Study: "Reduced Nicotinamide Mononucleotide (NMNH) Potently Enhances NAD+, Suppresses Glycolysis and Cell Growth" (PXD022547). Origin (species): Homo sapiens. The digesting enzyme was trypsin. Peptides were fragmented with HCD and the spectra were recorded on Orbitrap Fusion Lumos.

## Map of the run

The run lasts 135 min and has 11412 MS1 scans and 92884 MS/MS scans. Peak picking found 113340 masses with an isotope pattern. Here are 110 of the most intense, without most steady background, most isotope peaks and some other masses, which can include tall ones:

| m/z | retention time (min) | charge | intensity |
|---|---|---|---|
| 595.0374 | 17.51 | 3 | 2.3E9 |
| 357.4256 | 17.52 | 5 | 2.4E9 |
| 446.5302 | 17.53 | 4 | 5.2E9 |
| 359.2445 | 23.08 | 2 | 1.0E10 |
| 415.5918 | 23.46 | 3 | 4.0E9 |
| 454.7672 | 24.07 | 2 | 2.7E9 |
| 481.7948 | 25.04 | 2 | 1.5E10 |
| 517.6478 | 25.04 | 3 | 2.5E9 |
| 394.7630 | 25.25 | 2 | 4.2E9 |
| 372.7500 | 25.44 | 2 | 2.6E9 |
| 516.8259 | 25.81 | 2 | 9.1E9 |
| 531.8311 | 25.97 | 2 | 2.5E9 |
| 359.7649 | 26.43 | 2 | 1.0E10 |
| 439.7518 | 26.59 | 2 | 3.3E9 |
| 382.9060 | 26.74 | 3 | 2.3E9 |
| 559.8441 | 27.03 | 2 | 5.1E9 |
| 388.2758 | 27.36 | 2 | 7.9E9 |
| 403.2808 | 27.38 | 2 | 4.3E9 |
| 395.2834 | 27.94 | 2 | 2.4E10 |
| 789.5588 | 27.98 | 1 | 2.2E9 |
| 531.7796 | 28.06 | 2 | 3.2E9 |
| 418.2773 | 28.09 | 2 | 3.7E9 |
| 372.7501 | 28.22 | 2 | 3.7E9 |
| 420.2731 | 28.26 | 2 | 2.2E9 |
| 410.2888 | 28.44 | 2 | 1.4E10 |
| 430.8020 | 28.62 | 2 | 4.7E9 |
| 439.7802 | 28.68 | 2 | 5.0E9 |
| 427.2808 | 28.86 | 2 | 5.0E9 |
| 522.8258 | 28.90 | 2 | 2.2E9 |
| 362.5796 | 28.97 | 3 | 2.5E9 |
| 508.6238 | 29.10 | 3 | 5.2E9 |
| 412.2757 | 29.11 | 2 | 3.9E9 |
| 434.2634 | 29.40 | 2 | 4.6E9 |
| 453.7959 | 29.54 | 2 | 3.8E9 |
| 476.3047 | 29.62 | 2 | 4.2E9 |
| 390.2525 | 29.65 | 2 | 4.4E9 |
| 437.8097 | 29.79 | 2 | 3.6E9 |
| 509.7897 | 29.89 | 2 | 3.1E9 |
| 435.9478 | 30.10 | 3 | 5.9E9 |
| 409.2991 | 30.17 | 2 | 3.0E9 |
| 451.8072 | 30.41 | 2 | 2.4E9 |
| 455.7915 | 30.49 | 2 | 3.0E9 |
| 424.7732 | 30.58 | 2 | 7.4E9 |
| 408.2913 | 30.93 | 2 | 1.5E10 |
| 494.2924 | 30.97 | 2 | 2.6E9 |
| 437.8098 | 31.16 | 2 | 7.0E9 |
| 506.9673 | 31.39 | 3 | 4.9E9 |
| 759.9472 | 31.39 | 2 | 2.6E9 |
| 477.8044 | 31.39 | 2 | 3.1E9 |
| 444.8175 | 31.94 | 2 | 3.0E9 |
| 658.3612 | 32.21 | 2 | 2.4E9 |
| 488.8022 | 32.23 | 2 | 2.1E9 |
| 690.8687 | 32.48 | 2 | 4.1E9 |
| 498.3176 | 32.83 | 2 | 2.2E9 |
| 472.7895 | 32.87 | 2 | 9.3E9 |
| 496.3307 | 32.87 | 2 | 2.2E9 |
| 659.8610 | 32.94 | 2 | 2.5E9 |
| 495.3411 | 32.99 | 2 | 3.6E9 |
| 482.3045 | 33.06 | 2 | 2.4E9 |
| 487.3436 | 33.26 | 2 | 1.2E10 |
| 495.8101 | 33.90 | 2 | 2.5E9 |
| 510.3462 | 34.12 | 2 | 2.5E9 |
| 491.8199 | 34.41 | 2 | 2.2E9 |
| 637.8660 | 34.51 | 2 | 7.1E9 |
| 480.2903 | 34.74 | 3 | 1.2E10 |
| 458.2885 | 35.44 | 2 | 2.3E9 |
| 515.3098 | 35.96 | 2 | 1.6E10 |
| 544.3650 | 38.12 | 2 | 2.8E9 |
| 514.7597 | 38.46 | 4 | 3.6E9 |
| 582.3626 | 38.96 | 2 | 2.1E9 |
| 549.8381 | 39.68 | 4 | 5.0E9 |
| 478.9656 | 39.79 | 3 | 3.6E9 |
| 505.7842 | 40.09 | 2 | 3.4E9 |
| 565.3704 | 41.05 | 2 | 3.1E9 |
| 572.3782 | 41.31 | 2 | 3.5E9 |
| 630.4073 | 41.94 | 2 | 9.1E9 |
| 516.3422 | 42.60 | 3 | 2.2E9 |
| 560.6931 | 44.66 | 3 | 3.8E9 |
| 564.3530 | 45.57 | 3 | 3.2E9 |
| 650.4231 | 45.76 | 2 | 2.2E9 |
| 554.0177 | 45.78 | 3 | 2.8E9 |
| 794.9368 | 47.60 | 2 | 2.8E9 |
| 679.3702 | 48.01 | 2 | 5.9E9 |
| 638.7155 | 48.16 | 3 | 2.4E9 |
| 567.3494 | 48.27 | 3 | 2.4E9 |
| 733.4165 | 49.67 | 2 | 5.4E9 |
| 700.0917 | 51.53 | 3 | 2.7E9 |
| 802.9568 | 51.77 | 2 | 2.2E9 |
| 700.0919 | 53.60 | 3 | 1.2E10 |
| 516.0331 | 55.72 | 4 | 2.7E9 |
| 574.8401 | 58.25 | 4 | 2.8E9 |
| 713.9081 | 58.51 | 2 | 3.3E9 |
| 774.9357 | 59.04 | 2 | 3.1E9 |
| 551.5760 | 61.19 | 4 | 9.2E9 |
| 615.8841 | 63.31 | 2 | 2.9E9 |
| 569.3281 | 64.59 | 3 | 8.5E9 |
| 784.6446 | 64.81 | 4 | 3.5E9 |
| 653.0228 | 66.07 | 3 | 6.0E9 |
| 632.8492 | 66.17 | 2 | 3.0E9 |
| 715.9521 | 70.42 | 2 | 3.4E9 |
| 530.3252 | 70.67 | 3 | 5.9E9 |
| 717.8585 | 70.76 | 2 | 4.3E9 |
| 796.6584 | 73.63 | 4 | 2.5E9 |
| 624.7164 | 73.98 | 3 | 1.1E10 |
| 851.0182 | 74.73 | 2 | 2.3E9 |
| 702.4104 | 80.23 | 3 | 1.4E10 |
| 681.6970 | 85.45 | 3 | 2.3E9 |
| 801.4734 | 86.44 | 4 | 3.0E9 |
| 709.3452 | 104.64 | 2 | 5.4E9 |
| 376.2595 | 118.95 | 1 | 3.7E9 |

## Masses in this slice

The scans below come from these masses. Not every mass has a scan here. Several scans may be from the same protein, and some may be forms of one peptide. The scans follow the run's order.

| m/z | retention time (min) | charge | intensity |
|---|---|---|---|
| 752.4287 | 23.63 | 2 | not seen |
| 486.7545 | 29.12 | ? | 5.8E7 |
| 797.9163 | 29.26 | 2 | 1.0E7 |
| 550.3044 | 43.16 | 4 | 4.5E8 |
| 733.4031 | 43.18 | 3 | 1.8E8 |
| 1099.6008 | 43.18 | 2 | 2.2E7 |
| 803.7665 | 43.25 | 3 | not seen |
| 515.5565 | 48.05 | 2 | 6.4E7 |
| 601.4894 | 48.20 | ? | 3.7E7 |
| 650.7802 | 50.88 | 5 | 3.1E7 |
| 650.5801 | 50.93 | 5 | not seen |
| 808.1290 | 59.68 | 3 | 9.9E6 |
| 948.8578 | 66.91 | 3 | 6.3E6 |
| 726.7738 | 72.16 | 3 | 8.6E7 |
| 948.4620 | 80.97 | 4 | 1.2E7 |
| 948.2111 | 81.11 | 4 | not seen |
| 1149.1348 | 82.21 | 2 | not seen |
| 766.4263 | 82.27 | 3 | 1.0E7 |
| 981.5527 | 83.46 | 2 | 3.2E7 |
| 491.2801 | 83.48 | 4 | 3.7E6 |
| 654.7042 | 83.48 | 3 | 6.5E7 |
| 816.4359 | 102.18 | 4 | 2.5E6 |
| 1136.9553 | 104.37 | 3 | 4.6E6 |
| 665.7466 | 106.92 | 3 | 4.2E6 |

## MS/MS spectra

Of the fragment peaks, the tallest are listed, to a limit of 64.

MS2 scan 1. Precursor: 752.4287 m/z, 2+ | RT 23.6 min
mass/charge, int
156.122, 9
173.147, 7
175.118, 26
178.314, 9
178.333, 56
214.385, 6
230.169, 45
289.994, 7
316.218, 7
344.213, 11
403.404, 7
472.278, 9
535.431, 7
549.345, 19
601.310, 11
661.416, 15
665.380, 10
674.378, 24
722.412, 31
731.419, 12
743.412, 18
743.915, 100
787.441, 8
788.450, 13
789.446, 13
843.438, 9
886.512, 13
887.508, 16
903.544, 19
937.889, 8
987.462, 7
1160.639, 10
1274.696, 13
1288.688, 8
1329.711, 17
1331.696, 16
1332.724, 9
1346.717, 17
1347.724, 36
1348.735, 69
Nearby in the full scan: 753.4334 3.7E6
Peptide: [+229.1629]-NQELEK[+229.1629]ER
Match confidence: high
Alternatives: none
Ions assigned: 175.118 y1 +R, 661.416 y3 +K[+229.1629]E, 903.544 y5 +LE, 1160.639 y7 +QE, 344.213 b1 +[+229.1629]-N, 472.278 b2 +Q, 601.310 b3 +E, 843.438 b5 +LE, 665.380 b7²⁺ +K[+229.1629]E, 886.512 y5-NH3, 316.218 a1, 743.412 precursor-H2O²⁺, 743.915 precursor-NH3²⁺, 230.169 whole tag

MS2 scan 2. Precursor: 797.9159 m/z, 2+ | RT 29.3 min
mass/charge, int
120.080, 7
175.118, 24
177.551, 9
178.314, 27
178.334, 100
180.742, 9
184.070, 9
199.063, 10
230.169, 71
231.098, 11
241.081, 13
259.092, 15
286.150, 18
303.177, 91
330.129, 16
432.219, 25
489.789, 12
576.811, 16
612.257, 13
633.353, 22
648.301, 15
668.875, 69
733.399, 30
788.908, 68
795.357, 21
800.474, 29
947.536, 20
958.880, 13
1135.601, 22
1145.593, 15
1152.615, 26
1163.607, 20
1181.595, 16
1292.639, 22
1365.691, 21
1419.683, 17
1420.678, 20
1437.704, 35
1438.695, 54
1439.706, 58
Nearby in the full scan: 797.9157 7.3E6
Peptide: EEAIK[+229.1629]FSEEQR
Match confidence: very high
Alternatives: none
Ions assigned: 175.118 y1 +R, 303.177 y2 +Q, 432.219 y3 +E, 648.301 y5 +SE, 795.357 y6 +F, 1152.615 y7 +K[+229.1629], 576.811 y7²⁺, 633.353 y8²⁺ +I, 668.875 y9²⁺ +A, 733.399 y10²⁺ +E, 259.092 b2 +EE, 330.129 b3 +A, 800.474 b5 +IK[+229.1629], 947.536 b6 +F, 1163.607 b8 +SE, 1292.639 b9 +E, 286.150 y2-NH3, 1135.601 y7-NH3, 241.081 b2-H2O, 1145.593 b8-H2O, 231.098 a2, 788.908 precursor-H2O²⁺, 120.080 imm(F), 230.169 whole tag

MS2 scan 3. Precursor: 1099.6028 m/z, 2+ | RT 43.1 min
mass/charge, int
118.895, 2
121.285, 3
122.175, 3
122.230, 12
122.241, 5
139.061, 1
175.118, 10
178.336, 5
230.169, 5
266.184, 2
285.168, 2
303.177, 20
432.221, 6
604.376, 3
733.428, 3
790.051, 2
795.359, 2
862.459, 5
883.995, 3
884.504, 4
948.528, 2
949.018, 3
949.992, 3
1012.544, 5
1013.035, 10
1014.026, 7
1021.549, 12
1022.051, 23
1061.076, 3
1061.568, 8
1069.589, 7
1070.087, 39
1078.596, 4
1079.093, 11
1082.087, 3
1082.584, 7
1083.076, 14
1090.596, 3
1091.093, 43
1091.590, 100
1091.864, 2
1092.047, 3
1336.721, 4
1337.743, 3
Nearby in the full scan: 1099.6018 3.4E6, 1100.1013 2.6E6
Relative to scan 2, this peptide measures about 603.37 Da heavier. Shared peaks include scan 2's y1, y2, y3 and y6. Shifted by that mass: that scan's b2 to 862.459 (b5 here).
Peptide: [+229.1629]-AFREEAIK[+229.1629]FSEEQR
Match confidence: very high
Alternatives: none
Ions assigned: 175.118 y1 +R, 303.177 y2 +Q, 432.221 y3 +E, 795.359 y6 +FSE, 1336.721 y9 +AIK[+229.1629], 604.376 b3 +[+229.1629]-AFR, 733.428 b4 +E, 862.459 b5 +E, 883.995 b11²⁺, 948.528 b12²⁺ +E, 1012.544 b13²⁺ +Q, 285.168 y2-H2O, 1090.596 precursor-H2O²⁺, 1091.093 precursor-NH3²⁺, 230.169 whole tag, 884.504 b11²⁺+i, 1091.590 precursor-NH3²⁺+i

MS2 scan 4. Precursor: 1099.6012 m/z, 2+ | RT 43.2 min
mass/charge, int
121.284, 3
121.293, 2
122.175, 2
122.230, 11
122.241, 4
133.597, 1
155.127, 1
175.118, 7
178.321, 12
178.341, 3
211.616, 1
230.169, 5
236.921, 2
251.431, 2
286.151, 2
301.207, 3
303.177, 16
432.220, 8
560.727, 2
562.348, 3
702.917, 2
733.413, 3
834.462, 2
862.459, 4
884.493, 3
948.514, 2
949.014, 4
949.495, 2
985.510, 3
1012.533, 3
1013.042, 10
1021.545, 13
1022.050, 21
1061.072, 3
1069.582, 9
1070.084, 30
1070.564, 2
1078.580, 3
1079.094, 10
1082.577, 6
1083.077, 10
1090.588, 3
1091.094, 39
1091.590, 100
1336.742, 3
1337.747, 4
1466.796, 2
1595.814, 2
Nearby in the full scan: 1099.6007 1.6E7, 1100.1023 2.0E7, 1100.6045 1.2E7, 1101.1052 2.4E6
The same precursor as scan 3 and at about the same time. Recurring here: scan 3's b4, b5, b12²⁺, b13²⁺, y1, y2, y3 and y9.
Peptide: [+229.1629]-AFREEAIK[+229.1629]FSEEQR
Match confidence: high
Alternatives: none
Ions assigned: 175.118 y1 +R, 303.177 y2 +Q, 432.220 y3 +E, 1336.742 y9, 949.495 y13²⁺, 301.207 b1 +[+229.1629]-A, 733.413 b4 +FRE, 862.459 b5 +E, 948.514 b12²⁺, 1012.533 b13²⁺ +Q, 286.151 y2-NH3, 834.462 a5, 1090.588 precursor-H2O²⁺, 1091.094 precursor-NH3²⁺, 230.169 whole tag, 949.014 b12²⁺+i, 1337.747 y9+i

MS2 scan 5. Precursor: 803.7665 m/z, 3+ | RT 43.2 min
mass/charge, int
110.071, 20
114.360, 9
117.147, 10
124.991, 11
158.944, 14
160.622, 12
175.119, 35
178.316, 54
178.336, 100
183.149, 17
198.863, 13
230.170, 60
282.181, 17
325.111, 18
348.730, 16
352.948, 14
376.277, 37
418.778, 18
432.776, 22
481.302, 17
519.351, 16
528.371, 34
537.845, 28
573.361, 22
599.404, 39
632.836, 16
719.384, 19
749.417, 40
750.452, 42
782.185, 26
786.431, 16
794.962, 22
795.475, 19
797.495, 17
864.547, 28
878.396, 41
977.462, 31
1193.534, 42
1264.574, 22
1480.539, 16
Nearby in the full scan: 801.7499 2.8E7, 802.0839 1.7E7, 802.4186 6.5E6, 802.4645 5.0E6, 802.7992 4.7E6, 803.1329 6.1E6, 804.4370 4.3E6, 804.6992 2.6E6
Peptide: GLK[+229.1629]APPAPLAASEVTNSNSAER
Match confidence: very high
Alternatives: none
Ions assigned: 175.119 y1 +R, 878.396 y8, 977.462 y9 +V, 1193.534 y11 +SE, 1264.574 y12 +A, 528.371 b3 +GLK[+229.1629], 599.404 b4 +A, 348.730 b5²⁺ +P, 864.547 b7 +PA, 432.776 b7²⁺, 481.302 b8²⁺ +P, 537.845 b9²⁺ +L, 573.361 b10²⁺ +A, 282.181 int(APL), 230.170 whole tag

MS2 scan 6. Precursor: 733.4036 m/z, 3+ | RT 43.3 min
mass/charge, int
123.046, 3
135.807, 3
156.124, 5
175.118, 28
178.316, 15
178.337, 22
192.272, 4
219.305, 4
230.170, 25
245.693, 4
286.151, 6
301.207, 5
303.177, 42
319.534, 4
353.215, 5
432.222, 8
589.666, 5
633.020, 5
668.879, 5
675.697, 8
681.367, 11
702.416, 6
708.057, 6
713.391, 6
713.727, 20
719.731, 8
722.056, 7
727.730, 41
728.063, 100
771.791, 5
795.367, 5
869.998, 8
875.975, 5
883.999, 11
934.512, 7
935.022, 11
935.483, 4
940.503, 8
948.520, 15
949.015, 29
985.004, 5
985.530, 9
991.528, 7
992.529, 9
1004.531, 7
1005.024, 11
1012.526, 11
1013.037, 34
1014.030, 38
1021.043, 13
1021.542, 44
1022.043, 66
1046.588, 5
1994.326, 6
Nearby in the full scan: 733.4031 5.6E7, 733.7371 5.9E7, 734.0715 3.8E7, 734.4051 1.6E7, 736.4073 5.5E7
The same neutral mass as scan 4, in a different charge state and at about the same time. Recurring here: that scan's b1, b12²⁺, y1, y2 and y3.
Peptide: [+229.1629]-AFREEAIK[+229.1629]FSEEQR
Match confidence: very high
Alternatives: none
Ions assigned: 175.118 y1 +R, 303.177 y2 +Q, 432.222 y3 +E, 795.367 y6 +FSE, 668.879 y9²⁺ +AIK[+229.1629], 875.975 y12²⁺ +REE, 301.207 b1 +[+229.1629]-A, 1046.588 b7, 702.416 b8²⁺ +K[+229.1629], 883.999 b11²⁺ +FSE, 948.520 b12²⁺ +E, 286.151 y2-NH3, 940.503 y13-H2O²⁺, 727.730 precursor-NH3³⁺, 230.170 whole tag, 728.063 precursor-NH3³⁺+i, 949.015 b12²⁺+i

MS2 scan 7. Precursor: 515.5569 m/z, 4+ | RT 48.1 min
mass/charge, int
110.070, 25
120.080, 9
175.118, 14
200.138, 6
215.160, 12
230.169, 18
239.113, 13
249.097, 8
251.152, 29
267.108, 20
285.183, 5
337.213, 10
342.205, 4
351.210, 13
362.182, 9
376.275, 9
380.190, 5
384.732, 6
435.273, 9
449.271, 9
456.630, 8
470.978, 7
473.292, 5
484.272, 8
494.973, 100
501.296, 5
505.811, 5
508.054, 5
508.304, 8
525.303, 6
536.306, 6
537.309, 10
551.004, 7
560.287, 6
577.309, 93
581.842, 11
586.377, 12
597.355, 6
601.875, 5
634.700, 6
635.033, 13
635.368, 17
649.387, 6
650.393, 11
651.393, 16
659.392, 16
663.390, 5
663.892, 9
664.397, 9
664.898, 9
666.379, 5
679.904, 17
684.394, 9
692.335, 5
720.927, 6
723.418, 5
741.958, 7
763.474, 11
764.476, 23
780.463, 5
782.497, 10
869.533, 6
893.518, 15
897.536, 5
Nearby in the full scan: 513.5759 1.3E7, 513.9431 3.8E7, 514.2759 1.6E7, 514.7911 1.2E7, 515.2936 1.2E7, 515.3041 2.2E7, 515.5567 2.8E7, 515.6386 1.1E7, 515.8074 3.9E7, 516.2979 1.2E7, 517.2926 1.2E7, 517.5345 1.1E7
Peptide: no confident match

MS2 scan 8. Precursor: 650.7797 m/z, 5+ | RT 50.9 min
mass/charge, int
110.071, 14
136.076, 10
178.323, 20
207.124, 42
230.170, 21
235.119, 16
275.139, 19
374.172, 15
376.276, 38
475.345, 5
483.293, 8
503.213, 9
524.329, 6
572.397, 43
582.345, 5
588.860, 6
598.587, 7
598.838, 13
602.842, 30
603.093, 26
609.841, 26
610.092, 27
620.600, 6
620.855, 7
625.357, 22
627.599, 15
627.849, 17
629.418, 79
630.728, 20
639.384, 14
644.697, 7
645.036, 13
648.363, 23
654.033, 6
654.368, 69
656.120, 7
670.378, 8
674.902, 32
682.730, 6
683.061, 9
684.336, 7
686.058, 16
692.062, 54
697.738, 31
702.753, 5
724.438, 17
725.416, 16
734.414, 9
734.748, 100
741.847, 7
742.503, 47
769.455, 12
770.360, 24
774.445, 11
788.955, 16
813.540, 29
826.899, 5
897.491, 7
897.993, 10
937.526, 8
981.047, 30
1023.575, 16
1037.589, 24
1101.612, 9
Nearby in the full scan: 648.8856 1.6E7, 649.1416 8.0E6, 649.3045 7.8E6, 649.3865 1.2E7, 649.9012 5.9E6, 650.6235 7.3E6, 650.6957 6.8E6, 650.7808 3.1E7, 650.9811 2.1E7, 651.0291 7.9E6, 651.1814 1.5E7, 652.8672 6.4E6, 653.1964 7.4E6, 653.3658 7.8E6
Peptide: [+229.1629]-SK[+229.1629]EVINRPFTNESLQPHALGPVK[+229.1629] via the M+1 peak
Match confidence: very high
Alternatives: none
Ions assigned: 376.276 y1 +K[+229.1629], 475.345 y2 +V, 572.397 y3 +P, 629.418 y4 +G, 742.503 y5 +L, 813.540 y6 +A, 524.329 y8²⁺ +PH, 582.345 b11³⁺, 937.526 b12²⁺ +E, 625.357 b12³⁺, 981.047 b13²⁺ +S, 654.368 b13³⁺, 1037.589 b14²⁺ +L, 692.062 b14³⁺, 1101.612 b15²⁺ +Q, 734.748 b15³⁺, 207.124 int(PH-CO), 235.119 int(PH), 110.071 imm(H), 230.170 whole tag

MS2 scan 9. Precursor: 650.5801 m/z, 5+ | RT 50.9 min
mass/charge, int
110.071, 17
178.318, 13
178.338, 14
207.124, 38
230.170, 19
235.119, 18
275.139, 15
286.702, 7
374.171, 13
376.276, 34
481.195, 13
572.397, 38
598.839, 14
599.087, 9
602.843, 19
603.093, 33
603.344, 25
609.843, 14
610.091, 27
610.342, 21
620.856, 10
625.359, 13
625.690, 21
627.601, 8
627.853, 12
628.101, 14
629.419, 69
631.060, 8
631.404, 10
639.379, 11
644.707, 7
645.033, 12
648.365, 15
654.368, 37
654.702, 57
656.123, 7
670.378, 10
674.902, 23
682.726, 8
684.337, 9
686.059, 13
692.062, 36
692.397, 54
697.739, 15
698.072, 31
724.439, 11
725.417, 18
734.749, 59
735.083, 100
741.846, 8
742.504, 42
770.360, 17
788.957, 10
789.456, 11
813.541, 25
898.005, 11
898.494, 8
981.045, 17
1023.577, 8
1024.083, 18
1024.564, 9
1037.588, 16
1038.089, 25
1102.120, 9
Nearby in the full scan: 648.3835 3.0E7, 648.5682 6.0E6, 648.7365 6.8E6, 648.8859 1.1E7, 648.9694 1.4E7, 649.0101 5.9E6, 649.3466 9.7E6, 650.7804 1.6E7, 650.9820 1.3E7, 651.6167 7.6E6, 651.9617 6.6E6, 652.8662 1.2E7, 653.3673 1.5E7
Peptide: [+229.1629]-SK[+229.1629]EVINRPFTNESLQPHALGPVK[+229.1629]
Match confidence: high
Alternatives: none
Ions assigned: 376.276 y1 +K[+229.1629], 572.397 y3 +PV, 286.702 y3²⁺, 629.419 y4 +G, 742.504 y5 +L, 813.541 y6 +A, 625.359 b12³⁺, 981.045 b13²⁺ +S, 654.368 b13³⁺, 1037.588 b14²⁺ +L, 692.062 b14³⁺, 734.749 b15³⁺ +Q, 110.071 imm(H), 230.170 whole tag, 625.690 b12³⁺+i, 654.702 b13³⁺+i, 692.397 b14³⁺+i, 735.083 b15³⁺+i, 1038.089 b14²⁺+i

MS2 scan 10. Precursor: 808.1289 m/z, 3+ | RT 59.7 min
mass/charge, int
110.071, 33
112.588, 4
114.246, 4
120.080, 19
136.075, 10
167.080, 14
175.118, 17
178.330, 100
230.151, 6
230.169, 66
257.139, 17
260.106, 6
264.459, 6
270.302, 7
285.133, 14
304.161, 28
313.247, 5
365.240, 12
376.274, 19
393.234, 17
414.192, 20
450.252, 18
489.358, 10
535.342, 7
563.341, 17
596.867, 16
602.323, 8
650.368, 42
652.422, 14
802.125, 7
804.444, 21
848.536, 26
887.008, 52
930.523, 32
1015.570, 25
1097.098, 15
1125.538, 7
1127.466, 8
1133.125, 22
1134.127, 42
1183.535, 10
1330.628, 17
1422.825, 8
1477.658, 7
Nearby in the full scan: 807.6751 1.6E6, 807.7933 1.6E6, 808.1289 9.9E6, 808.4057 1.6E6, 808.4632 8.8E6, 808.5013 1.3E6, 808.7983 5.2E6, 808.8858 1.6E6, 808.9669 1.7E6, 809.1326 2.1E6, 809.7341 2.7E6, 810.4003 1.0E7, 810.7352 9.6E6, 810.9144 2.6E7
Peptide: [+229.1629]-YGLSPGPVTESTRPVYLK[+229.1629]
Match confidence: very high
Alternatives: none
Ions assigned: 376.274 y1 +K[+229.1629], 489.358 y2 +L, 652.422 y3 +Y, 848.536 y5 +PV, 596.867 y8²⁺ +STR, 1422.825 y10 +TE, 887.008 y14²⁺, 930.523 y15²⁺ +S, 1015.570 y17²⁺ +GL, 393.234 b1 +[+229.1629]-Y, 450.252 b2 +G, 563.341 b3 +L, 650.368 b4 +S, 804.444 b6 +PG, 365.240 a1, 535.342 a3, 802.125 precursor-H2O³⁺, 136.075 imm(Y), 230.169 whole tag

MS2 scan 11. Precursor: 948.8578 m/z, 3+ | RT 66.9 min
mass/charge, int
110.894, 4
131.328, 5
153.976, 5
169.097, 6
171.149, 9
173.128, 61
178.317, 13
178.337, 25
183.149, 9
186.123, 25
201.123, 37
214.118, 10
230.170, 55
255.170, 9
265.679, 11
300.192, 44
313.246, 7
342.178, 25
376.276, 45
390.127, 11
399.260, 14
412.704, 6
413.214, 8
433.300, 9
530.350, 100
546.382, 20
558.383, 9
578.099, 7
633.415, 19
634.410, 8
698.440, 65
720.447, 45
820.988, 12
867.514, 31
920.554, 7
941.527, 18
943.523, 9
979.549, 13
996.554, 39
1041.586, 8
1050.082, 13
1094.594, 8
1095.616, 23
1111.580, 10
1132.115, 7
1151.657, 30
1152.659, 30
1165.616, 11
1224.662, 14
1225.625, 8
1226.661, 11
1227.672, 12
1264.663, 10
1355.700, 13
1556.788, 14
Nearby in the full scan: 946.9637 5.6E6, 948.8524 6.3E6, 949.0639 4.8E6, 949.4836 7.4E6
Peptide: SIVVANYEESIK[+229.1629]MPINEPAPGK[+229.1629]
Match confidence: high
Alternatives: none
Ions assigned: 376.276 y1 +K[+229.1629], 433.300 y2 +G, 530.350 y3 +P, 265.679 y3²⁺, 698.440 y5 +PA, 941.527 y7 +NE, 1151.657 y9 +PI, 201.123 b2 +SI, 300.192 b3 +V, 399.260 b4 +V, 943.523 b15-H2O²⁺, 173.128 a2, 169.097 int(PA), 558.383 int(SIK[+229.1629]), 230.170 whole tag, 1152.659 y9+i

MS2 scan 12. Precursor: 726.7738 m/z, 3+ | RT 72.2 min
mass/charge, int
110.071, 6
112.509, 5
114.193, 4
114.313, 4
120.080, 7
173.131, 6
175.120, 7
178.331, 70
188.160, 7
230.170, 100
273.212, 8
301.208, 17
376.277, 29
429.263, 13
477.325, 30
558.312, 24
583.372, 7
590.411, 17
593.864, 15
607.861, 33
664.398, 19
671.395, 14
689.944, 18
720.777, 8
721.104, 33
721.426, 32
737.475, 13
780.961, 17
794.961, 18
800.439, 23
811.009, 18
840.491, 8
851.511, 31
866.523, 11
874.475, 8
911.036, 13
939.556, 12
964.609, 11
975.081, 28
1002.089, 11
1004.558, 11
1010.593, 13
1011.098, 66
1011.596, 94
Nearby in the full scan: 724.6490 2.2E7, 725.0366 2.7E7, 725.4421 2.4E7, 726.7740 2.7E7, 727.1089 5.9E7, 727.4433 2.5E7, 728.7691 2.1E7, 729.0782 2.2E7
Peptide: [+229.1629]-AQELEGK[+229.1629]LNFLTK[+229.1629]
Match confidence: very high
Alternatives: none
Ions assigned: 376.277 y1 +K[+229.1629], 477.325 y2 +T, 590.411 y3 +L, 737.475 y4 +F, 851.511 y5 +N, 964.609 y6 +L, 689.944 y8²⁺ +GK[+229.1629], 811.009 y10²⁺ +LE, 939.556 y12²⁺ +QE, 301.208 b1 +[+229.1629]-A, 429.263 b2 +Q, 558.312 b3 +E, 671.395 b4 +L, 800.439 b5 +E, 607.861 b7²⁺ +GK[+229.1629], 664.398 b8²⁺ +L, 721.426 b9²⁺ +N, 794.961 b10²⁺ +F, 866.523 y11-H2O²⁺, 273.212 a1, 720.777 precursor-H2O³⁺, 721.104 precursor-NH3³⁺, 120.080 imm(F), 230.170 whole tag

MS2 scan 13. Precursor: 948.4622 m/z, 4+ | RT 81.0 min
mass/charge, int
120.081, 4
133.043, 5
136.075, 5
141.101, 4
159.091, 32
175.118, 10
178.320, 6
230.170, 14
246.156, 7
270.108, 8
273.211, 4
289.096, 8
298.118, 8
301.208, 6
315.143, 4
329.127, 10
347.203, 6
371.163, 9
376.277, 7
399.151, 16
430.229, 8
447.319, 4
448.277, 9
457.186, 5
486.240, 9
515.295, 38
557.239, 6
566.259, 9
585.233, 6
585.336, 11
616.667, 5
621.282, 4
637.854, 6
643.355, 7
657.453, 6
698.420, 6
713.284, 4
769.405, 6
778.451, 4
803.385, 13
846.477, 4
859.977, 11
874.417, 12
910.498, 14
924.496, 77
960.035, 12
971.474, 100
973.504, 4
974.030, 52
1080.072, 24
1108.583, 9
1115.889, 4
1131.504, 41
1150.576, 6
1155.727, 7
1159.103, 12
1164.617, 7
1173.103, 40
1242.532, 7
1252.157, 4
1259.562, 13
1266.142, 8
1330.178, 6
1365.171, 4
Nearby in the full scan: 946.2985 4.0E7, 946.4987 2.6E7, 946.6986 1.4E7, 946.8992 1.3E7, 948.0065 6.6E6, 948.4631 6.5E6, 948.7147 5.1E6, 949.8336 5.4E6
Peptide: [+229.1629]-AFHLFC[+57.0215]LRPALYEVPDGEWQC[+57.0215]PAC[+57.0215]QPATAR via the M+1 peak
Match confidence: very high
Alternatives: none
Ions assigned: 175.118 y1 +R, 246.156 y2 +A, 347.203 y3 +T, 515.295 y5 +PA, 643.355 y6 +Q, 803.385 y7 +C[+57.0215], 874.417 y8 +A, 971.474 y9 +P, 486.240 y9²⁺, 1131.504 y10 +C[+57.0215], 566.259 y10²⁺, 1259.562 y11 +Q, 301.208 b1 +[+229.1629]-A, 448.277 b2 +F, 585.336 b3 +H, 698.420 b4 +L, 637.854 b8²⁺, 778.451 b11²⁺ +PAL, 859.977 b12²⁺ +Y, 924.496 b13²⁺ +E, 616.667 b13³⁺, 974.030 b14²⁺ +V, 1080.072 b16²⁺ +PD, 1108.583 b17²⁺ +G, 1173.103 b18²⁺ +E, 1266.142 b19²⁺ +W, 1330.178 b20²⁺ +Q, 1242.532 y11-NH3, 621.282 y11-H2O²⁺, 273.211 a1, 270.108 int(PDG), 289.096 int(QC[+57.0215]), 329.127 int(C[+57.0215]PA), 399.151 int(PDGE), 457.186 int(QC[+57.0215]PA), 585.233 int(PDGEW), 120.081 imm(F), 133.043 imm(C(cam)), 136.075 imm(Y), 159.091 imm(W), 230.170 whole tag

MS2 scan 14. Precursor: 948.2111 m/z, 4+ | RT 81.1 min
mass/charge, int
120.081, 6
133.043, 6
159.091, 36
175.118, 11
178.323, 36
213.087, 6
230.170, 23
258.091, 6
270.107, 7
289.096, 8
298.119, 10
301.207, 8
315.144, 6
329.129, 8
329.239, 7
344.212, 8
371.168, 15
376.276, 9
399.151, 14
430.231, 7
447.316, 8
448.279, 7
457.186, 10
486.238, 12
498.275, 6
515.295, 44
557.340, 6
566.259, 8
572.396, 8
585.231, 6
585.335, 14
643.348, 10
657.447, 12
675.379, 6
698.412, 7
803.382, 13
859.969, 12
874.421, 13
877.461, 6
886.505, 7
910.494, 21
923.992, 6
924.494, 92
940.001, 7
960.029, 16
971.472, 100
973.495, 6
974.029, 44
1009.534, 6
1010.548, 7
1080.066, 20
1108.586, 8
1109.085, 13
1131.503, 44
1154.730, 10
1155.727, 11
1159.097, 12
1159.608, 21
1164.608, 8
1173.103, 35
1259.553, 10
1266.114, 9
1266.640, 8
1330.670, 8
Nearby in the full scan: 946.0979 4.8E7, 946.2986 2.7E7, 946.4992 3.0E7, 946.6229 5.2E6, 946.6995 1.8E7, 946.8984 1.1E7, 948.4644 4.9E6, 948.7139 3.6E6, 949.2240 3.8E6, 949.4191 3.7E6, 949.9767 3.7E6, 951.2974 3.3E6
Peptide: [+229.1629]-AFHLFC[+57.0215]LRPALYEVPDGEWQC[+57.0215]PAC[+57.0215]QPATAR
Match confidence: very high
Alternatives: none
Ions assigned: 175.118 y1 +R, 515.295 y5, 643.348 y6 +Q, 803.382 y7 +C[+57.0215], 874.421 y8 +A, 971.472 y9 +P, 486.238 y9²⁺, 1131.503 y10 +C[+57.0215], 566.259 y10²⁺, 1259.553 y11 +Q, 301.207 b1 +[+229.1629]-A, 448.279 b2 +F, 585.335 b3 +H, 698.412 b4 +L, 859.969 b12²⁺, 924.494 b13²⁺ +E, 974.029 b14²⁺ +V, 1080.066 b16²⁺ +PD, 1108.586 b17²⁺ +G, 1173.103 b18²⁺ +E, 498.275 y5-NH3, 557.340 a3, 213.087 int(PD), 258.091 int(C[+57.0215]P), 270.107 int(PDG), 289.096 int(QC[+57.0215]), 315.144 int(WQ), 329.129 int(C[+57.0215]PA), 399.151 int(PDGE), 457.186 int(QC[+57.0215]PA), 585.231 int(PDGEW), 120.081 imm(F), 133.043 imm(C(cam)), 159.091 imm(W), 230.170 whole tag, 1109.085 b17²⁺+i

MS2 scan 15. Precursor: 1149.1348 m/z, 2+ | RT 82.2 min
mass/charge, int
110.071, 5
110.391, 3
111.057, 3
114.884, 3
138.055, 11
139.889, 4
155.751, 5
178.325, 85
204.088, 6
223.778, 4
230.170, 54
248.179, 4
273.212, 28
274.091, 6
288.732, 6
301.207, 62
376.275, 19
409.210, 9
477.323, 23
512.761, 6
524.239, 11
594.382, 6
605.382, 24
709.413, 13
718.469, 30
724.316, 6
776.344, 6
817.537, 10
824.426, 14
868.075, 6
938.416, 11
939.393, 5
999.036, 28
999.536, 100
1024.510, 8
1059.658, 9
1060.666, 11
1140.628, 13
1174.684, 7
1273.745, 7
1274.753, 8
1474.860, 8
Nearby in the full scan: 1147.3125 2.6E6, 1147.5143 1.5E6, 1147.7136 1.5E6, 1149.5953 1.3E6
Peptide: [+229.1629]-APPVDDAEVDELVLQTK[+229.1629]
Match confidence: very high
Alternatives: none
Ions assigned: 376.275 y1 +K[+229.1629], 477.323 y2 +T, 605.382 y3 +Q, 718.469 y4 +L, 817.537 y5 +V, 1059.658 y7 +EL, 1174.684 y8 +D, 1273.745 y9 +V, 999.036 y16²⁺, 301.207 b1 +[+229.1629]-A, 594.382 b4 +PPV, 709.413 b5 +D, 824.426 b6 +D, 1024.510 b8 +AE, 273.212 a1, 1140.628 precursor-NH3²⁺, 409.210 int(PPVD), 230.170 whole tag, 1060.666 y7+i, 1274.753 y9+i

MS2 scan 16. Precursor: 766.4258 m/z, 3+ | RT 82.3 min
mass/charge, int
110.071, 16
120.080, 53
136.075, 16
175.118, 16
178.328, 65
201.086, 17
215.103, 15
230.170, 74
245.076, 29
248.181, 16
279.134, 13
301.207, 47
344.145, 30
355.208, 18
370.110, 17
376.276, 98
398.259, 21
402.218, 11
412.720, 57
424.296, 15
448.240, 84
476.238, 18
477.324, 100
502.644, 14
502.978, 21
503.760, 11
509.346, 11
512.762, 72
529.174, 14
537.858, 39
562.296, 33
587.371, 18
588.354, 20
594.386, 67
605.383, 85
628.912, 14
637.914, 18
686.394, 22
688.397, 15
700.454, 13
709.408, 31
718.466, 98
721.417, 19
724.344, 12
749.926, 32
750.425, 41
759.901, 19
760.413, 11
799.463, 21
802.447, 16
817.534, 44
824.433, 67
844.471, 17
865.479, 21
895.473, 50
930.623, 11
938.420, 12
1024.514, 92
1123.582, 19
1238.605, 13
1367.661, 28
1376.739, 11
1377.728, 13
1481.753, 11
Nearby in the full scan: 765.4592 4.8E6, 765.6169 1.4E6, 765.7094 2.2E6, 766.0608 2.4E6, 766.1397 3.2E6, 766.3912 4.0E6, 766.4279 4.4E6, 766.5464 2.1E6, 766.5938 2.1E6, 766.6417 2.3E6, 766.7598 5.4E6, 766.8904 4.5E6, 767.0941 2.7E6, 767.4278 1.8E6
Same neutral mass as scan 15, at another charge and at about the same time. Shared peaks include that scan's b5, b6, b8, y1, y2, y3, y4 and y5.
Peptide: [+229.1629]-APPVDDAEVDELVLQTK[+229.1629]
Match confidence: very high
Alternatives: none
Ions assigned: 376.276 y1 +K[+229.1629], 477.324 y2 +T, 605.383 y3 +Q, 718.466 y4 +L, 817.534 y5 +V, 930.623 y6 +L, 301.207 b1 +[+229.1629]-A, 398.259 b2 +P, 594.386 b4 +PV, 709.408 b5 +D, 824.433 b6 +D, 895.473 b7 +A, 1024.514 b8 +E, 1123.582 b9 +V, 1238.605 b10 +D, 1367.661 b11 +E, 587.371 y3-H2O, 588.354 y3-NH3, 700.454 y4-H2O, 201.086 int(AE), 215.103 int(VD), 245.076 int(DE), 344.145 int(EVD), 230.170 whole tag

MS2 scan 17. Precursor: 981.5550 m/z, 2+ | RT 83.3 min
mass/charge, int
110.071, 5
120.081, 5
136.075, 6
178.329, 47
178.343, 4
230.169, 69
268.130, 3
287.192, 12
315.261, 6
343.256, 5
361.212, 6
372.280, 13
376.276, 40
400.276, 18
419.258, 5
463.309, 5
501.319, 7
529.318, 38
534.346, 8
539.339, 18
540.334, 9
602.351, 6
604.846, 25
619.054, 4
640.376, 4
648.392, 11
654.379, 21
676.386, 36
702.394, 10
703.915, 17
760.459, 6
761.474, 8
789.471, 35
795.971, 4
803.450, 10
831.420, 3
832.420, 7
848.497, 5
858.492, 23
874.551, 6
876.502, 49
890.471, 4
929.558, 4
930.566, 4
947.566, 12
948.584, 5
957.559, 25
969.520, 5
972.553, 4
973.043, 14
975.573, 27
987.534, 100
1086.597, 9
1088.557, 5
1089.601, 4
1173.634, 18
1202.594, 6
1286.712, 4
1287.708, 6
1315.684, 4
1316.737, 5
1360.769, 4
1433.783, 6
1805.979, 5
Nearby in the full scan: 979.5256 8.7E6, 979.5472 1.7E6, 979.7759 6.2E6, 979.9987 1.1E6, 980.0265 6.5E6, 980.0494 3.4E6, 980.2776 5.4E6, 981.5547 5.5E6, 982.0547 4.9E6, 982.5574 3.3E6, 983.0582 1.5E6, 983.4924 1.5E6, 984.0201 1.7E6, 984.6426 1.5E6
Peptide: [+229.1629]-GLEFLSVPSTYYK[+229.1629]
Match confidence: very high
Alternatives: none
Ions assigned: 376.276 y1 +K[+229.1629], 539.339 y2 +Y, 803.450 y4 +TY, 987.534 y6 +PS, 1086.597 y7 +V, 1173.634 y8 +S, 1286.712 y9 +L, 1433.783 y10 +F, 287.192 b1 +[+229.1629]-G, 400.276 b2 +L, 529.318 b3 +E, 676.386 b4 +F, 789.471 b5 +L, 876.502 b6 +S, 975.573 b7 +V, 969.520 y6-H2O, 858.492 b6-H2O, 957.559 b7-H2O, 372.280 a2, 501.319 a3, 648.392 a4, 761.474 a5, 972.553 precursor-H2O²⁺, 973.043 precursor-NH3²⁺, 120.081 imm(F), 136.075 imm(Y), 230.169 whole tag, 1287.708 y9+i
Looks chimeric with: [+229.1629]-IGNTGGMLDNILASK[+229.1629] (2+, m/z 981.56): 463.309 y2, 534.346 y3, 874.551 y6, 1088.557 b9, 1315.684 b11

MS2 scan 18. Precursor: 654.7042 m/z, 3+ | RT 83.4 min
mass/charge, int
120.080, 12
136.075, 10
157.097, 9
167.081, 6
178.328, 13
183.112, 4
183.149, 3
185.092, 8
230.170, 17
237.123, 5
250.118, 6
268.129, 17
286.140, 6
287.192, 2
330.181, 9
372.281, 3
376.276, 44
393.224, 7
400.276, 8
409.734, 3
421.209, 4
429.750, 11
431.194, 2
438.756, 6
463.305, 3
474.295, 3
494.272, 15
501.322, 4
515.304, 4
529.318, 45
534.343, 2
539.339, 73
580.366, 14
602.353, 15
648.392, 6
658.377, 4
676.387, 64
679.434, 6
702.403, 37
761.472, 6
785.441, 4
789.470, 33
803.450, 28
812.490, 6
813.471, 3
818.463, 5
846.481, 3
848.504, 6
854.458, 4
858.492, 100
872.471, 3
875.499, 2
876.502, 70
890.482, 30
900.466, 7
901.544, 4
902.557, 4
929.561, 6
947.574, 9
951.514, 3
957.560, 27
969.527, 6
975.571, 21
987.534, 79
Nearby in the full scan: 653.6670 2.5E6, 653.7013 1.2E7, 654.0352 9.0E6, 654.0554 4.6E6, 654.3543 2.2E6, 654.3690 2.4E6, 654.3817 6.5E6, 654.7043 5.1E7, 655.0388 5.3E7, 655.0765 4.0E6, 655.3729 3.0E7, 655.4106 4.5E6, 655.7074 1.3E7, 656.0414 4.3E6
Same neutral mass as scan 17, at another charge and at about the same time. Recurring here: that scan's b4, b5, b6, b7, y1, y2, y4 and y6.
Peptide: [+229.1629]-GLEFLSVPSTYYK[+229.1629]
Match confidence: very high
Alternatives: none
Ions assigned: 376.276 y1 +K[+229.1629], 539.339 y2 +Y, 702.403 y3 +Y, 803.450 y4 +T, 890.482 y5 +S, 987.534 y6 +P, 494.272 y6²⁺, 287.192 b1 +[+229.1629]-G, 400.276 b2 +L, 529.318 b3 +E, 676.387 b4 +F, 789.470 b5 +L, 876.502 b6 +S, 975.571 b7 +V, 785.441 y4-H2O, 393.224 y4-H2O²⁺, 872.471 y5-H2O, 969.527 y6-H2O, 658.377 b4-H2O, 858.492 b6-H2O, 957.560 b7-H2O, 372.281 a2, 501.322 a3, 648.392 a4, 761.472 a5, 848.504 a6, 947.574 a7, 157.097 int(PS-CO), 167.081 int(PS-H2O), 185.092 int(PS), 268.129 int(PST-H2O), 286.140 int(PST), 120.080 imm(F), 136.075 imm(Y), 230.170 whole tag

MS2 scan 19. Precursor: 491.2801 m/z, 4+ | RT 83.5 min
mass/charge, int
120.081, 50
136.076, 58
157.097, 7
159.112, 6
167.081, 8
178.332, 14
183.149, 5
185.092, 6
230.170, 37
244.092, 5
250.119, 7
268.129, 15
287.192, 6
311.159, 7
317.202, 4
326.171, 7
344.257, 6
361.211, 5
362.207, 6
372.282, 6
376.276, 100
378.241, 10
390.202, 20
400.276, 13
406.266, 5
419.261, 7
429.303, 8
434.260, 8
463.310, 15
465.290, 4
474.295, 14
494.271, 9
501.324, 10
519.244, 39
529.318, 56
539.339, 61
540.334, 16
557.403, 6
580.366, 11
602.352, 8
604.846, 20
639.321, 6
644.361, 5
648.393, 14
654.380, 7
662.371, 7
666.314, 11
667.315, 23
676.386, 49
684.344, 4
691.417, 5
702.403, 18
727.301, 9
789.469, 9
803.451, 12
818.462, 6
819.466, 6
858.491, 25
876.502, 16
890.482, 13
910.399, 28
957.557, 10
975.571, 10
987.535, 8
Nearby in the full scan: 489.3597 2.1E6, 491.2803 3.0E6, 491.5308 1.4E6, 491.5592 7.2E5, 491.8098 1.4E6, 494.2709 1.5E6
The same neutral mass as scan 18, at another charge and at about the same time. Recurring here: scan 18's b7, y1, y2, y3, y4, y5, y6 and y6²⁺.
Peptide: [+229.1629]-GLEFLSVPSTYYK[+229.1629]
Match confidence: very high
Alternatives: none
Ions assigned: 376.276 y1 +K[+229.1629], 539.339 y2 +Y, 702.403 y3 +Y, 803.451 y4 +T, 890.482 y5 +S, 987.535 y6 +P, 494.271 y6²⁺, 287.192 b1 +[+229.1629]-G, 400.276 b2 +L, 529.318 b3 +E, 676.386 b4 +F, 789.469 b5 +L, 876.502 b6 +S, 975.571 b7 +V, 858.491 b6-H2O, 957.557 b7-H2O, 372.282 a2, 501.324 a3, 648.393 a4, 157.097 int(PS-CO), 167.081 int(PS-H2O), 185.092 int(PS), 390.202 int(LEF), 120.081 imm(F), 136.076 imm(Y), 230.170 whole tag

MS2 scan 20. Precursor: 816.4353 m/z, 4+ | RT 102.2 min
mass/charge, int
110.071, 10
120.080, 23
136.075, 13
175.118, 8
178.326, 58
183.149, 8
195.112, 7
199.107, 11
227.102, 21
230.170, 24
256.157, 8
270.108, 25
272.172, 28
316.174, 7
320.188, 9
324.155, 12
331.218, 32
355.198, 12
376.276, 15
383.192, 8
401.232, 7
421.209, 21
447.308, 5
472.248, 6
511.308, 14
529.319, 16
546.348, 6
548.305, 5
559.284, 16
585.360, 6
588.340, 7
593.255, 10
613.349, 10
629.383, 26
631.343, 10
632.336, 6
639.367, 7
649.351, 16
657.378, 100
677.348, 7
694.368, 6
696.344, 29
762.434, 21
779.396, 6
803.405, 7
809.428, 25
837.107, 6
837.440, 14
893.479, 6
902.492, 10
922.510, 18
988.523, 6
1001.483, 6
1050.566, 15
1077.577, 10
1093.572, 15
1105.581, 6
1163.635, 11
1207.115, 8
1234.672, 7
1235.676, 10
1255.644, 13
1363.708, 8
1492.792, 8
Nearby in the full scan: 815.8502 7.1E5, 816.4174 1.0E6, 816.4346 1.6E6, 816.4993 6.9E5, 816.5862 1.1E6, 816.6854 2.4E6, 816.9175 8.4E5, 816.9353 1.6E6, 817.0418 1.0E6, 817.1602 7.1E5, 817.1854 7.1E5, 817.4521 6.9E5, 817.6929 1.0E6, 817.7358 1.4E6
Peptide: [+229.1629]-TPTQPPPEPGDLPTIEEALQIIHSAEPR
Match confidence: very high
Alternatives: none
Ions assigned: 175.118 y1 +R, 272.172 y2 +P, 472.248 y4 +AE, 559.284 y5 +S, 696.344 y6 +H, 809.428 y7 +I, 922.510 y8 +I, 1050.566 y9 +Q, 1163.635 y10 +L, 1234.672 y11 +A, 1492.792 y13 +EE, 902.492 y16²⁺ +PTI, 1093.572 y20²⁺, 837.107 y23³⁺ +PPE, 331.218 b1 +[+229.1629]-T, 529.319 b3 +PT, 657.378 b4 +Q, 1077.577 b8, 893.479 y16-H2O²⁺, 511.308 b3-H2O, 639.367 b4-H2O, 629.383 a4, 195.112 int(PP), 199.107 int(PT), 227.102 int(PE), 270.108 int(PGD), 324.155 int(PPE), 383.192 int(PGDL), 421.209 int(PPPE), 593.255 int(PPEPGD), 110.071 imm(H), 230.170 whole tag, 837.440 y23³⁺+i, 1235.676 y11+i

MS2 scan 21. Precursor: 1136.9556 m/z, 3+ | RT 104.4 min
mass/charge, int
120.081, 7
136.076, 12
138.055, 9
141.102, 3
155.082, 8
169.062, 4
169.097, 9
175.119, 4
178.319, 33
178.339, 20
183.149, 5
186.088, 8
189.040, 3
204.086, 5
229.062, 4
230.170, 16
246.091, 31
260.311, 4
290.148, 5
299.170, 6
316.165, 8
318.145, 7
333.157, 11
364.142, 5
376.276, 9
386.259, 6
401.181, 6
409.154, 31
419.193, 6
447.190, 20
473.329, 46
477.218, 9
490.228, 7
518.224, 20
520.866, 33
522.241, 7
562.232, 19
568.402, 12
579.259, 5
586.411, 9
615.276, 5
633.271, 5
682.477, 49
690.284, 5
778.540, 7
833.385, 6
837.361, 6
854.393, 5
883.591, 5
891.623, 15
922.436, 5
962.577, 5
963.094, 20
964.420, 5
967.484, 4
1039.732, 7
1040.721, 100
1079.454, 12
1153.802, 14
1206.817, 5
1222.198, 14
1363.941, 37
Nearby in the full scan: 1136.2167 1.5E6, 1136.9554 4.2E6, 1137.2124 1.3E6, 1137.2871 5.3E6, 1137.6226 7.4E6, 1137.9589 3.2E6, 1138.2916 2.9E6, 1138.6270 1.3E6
Peptide: MNYIGQFLPGYEAPAFMDPLLPK[+229.1629]LPK[+229.1629]
Match confidence: very high
Alternatives: none
Ions assigned: 376.276 y1 +K[+229.1629], 473.329 y2 +P, 586.411 y3 +L, 1040.721 y5 +PK[+229.1629], 520.866 y5²⁺, 1153.802 y6 +L, 1363.941 y8 +PL, 682.477 y8²⁺, 963.094 y13²⁺, 246.091 b2 +MN, 409.154 b3 +Y, 522.241 b4 +I, 579.259 b5 +G, 854.393 b7 +QF, 967.484 b8 +L, 568.402 y3-H2O, 229.062 b2-NH3, 562.232 b5-NH3, 690.284 b6-NH3, 837.361 b7-NH3, 141.102 int(AP-CO), 155.082 int(PG), 169.097 int(AP), 186.088 int(GQ), 299.170 int(IGQ), 316.165 int(PAF), 318.145 int(PGY), 333.157 int(GQF), 447.190 int(PGYE), 518.224 int(PGYEA), 615.276 int(PGYEAP), 778.540 int(PLLPK[+229.1629]), 891.623 int(PLLPK[+229.1629]L), 120.081 imm(F), 136.076 imm(Y), 230.170 whole tag

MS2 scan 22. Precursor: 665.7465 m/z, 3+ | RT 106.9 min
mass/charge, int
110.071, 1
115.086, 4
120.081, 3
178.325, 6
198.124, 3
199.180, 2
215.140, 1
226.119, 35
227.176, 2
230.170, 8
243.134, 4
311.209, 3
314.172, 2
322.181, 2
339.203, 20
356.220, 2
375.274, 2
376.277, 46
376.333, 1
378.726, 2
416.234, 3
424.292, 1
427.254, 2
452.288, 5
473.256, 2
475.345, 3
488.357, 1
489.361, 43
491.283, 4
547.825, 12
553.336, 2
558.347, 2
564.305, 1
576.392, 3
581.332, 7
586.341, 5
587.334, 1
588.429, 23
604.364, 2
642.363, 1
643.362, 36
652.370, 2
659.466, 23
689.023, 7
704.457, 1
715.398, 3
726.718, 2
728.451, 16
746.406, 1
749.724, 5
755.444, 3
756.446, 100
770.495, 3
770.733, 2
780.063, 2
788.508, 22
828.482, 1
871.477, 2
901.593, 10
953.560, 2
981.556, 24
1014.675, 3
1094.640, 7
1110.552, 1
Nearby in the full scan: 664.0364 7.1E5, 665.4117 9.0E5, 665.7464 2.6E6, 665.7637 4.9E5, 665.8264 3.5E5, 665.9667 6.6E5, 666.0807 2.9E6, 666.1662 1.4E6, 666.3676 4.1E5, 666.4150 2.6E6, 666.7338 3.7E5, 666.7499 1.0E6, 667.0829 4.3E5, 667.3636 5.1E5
Peptide: [+229.1629]-ADGLGIPQLLEAVLK[+229.1629]
Match confidence: very high
Alternatives: none
Ions assigned: 376.277 y1 +K[+229.1629], 489.361 y2 +L, 588.429 y3 +V, 659.466 y4 +A, 788.508 y5 +E, 901.593 y6 +L, 1014.675 y7 +L, 416.234 b2 +[+229.1629]-AD, 473.256 b3 +G, 586.341 b4 +L, 643.362 b5 +G, 756.446 b6 +I, 981.556 b8 +PQ, 1094.640 b9 +L, 770.495 y5-H2O, 558.347 a4, 728.451 a6, 953.560 a8, 198.124 int(PQ-CO), 199.180 int(LL-CO), 215.140 int(LE-CO), 226.119 int(PQ), 227.176 int(LL), 243.134 int(LE), 314.172 int(LEA), 339.203 int(IPQ), 356.220 int(LLE), 427.254 int(LLEA), 452.288 int(IPQL), 581.332 int(PQLLE), 652.370 int(PQLLEA), 230.170 whole tag

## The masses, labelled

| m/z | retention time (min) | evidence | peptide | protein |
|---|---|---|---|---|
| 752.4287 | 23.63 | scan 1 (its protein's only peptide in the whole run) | [+229.1629]-NQELEK[+229.1629]ER | STAMBP (rests on one peptide) |
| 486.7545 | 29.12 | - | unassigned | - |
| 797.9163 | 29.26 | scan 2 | EEAIK[+229.1629]FSEEQR | XRCC5 |
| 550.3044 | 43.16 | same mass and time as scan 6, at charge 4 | [+229.1629]-AFREEAIK[+229.1629]FSEEQR | XRCC5 |
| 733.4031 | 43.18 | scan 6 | [+229.1629]-AFREEAIK[+229.1629]FSEEQR | XRCC5 |
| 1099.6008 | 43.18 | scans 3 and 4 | [+229.1629]-AFREEAIK[+229.1629]FSEEQR | XRCC5 |
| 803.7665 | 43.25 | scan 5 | GLK[+229.1629]APPAPLAASEVTNSNSAER | LEMD3 |
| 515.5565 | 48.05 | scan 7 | unassigned | - |
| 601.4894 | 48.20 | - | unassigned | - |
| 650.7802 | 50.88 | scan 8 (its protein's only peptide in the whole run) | [+229.1629]-SK[+229.1629]EVINRPFTNESLQPHALGPVK[+229.1629] via the M+1 peak | KIF22 (rests on one peptide) |
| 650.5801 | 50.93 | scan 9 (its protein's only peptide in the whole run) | [+229.1629]-SK[+229.1629]EVINRPFTNESLQPHALGPVK[+229.1629] | KIF22 (rests on one peptide) |
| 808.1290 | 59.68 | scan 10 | [+229.1629]-YGLSPGPVTESTRPVYLK[+229.1629] | LEMD3 |
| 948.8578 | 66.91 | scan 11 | SIVVANYEESIK[+229.1629]MPINEPAPGK[+229.1629] | HPD |
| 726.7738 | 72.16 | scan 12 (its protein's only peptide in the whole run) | [+229.1629]-AQELEGK[+229.1629]LNFLTK[+229.1629] | APOL2 (rests on one peptide) |
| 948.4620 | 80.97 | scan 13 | [+229.1629]-AFHLFC[+57.0215]LRPALYEVPDGEWQC[+57.0215]PAC[+57.0215]QPATAR via the M+1 peak | BAZ1B |
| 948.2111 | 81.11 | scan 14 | [+229.1629]-AFHLFC[+57.0215]LRPALYEVPDGEWQC[+57.0215]PAC[+57.0215]QPATAR | BAZ1B |
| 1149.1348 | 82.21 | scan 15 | [+229.1629]-APPVDDAEVDELVLQTK[+229.1629] | BAZ1B |
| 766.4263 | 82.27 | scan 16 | [+229.1629]-APPVDDAEVDELVLQTK[+229.1629] | BAZ1B |
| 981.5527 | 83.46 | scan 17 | [+229.1629]-GLEFLSVPSTYYK[+229.1629] | HPD |
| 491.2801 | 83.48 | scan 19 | [+229.1629]-GLEFLSVPSTYYK[+229.1629] | HPD |
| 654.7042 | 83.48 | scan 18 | [+229.1629]-GLEFLSVPSTYYK[+229.1629] | HPD |
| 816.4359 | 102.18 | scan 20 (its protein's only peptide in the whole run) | [+229.1629]-TPTQPPPEPGDLPTIEEALQIIHSAEPR | CAMSAP3 (rests on one peptide) |
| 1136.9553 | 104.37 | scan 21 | MNYIGQFLPGYEAPAFMDPLLPK[+229.1629]LPK[+229.1629] | HPD |
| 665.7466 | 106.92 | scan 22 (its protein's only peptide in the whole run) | [+229.1629]-ADGLGIPQLLEAVLK[+229.1629] | FUOM (rests on one peptide) |

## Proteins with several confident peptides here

- Scans 2, 3, 4 and 6: 2 peptides of X-ray repair cross-complementing protein 5 (XRCC5, P13010). These scans cover residues 641-654 of its 732 residues.
- Scans 5 and 10: 2 peptides of Inner nuclear membrane protein Man1 (LEMD3, Q9Y2U8). These scans cover residues 24-41 and 169-190 of its 911 residues.
- Scans 11, 17, 18, 19 and 21: 3 peptides of 4-hydroxyphenylpyruvate dioxygenase (HPD, P32754). These scans cover residues 150-175, 226-247 and 285-297 of its 393 residues.
- Scans 13, 14, 15 and 16: 2 peptides of Tyrosine-protein kinase BAZ1B (BAZ1B, Q9UIG0). These scans cover residues 1208-1237 and 1319-1335 of its 1483 residues.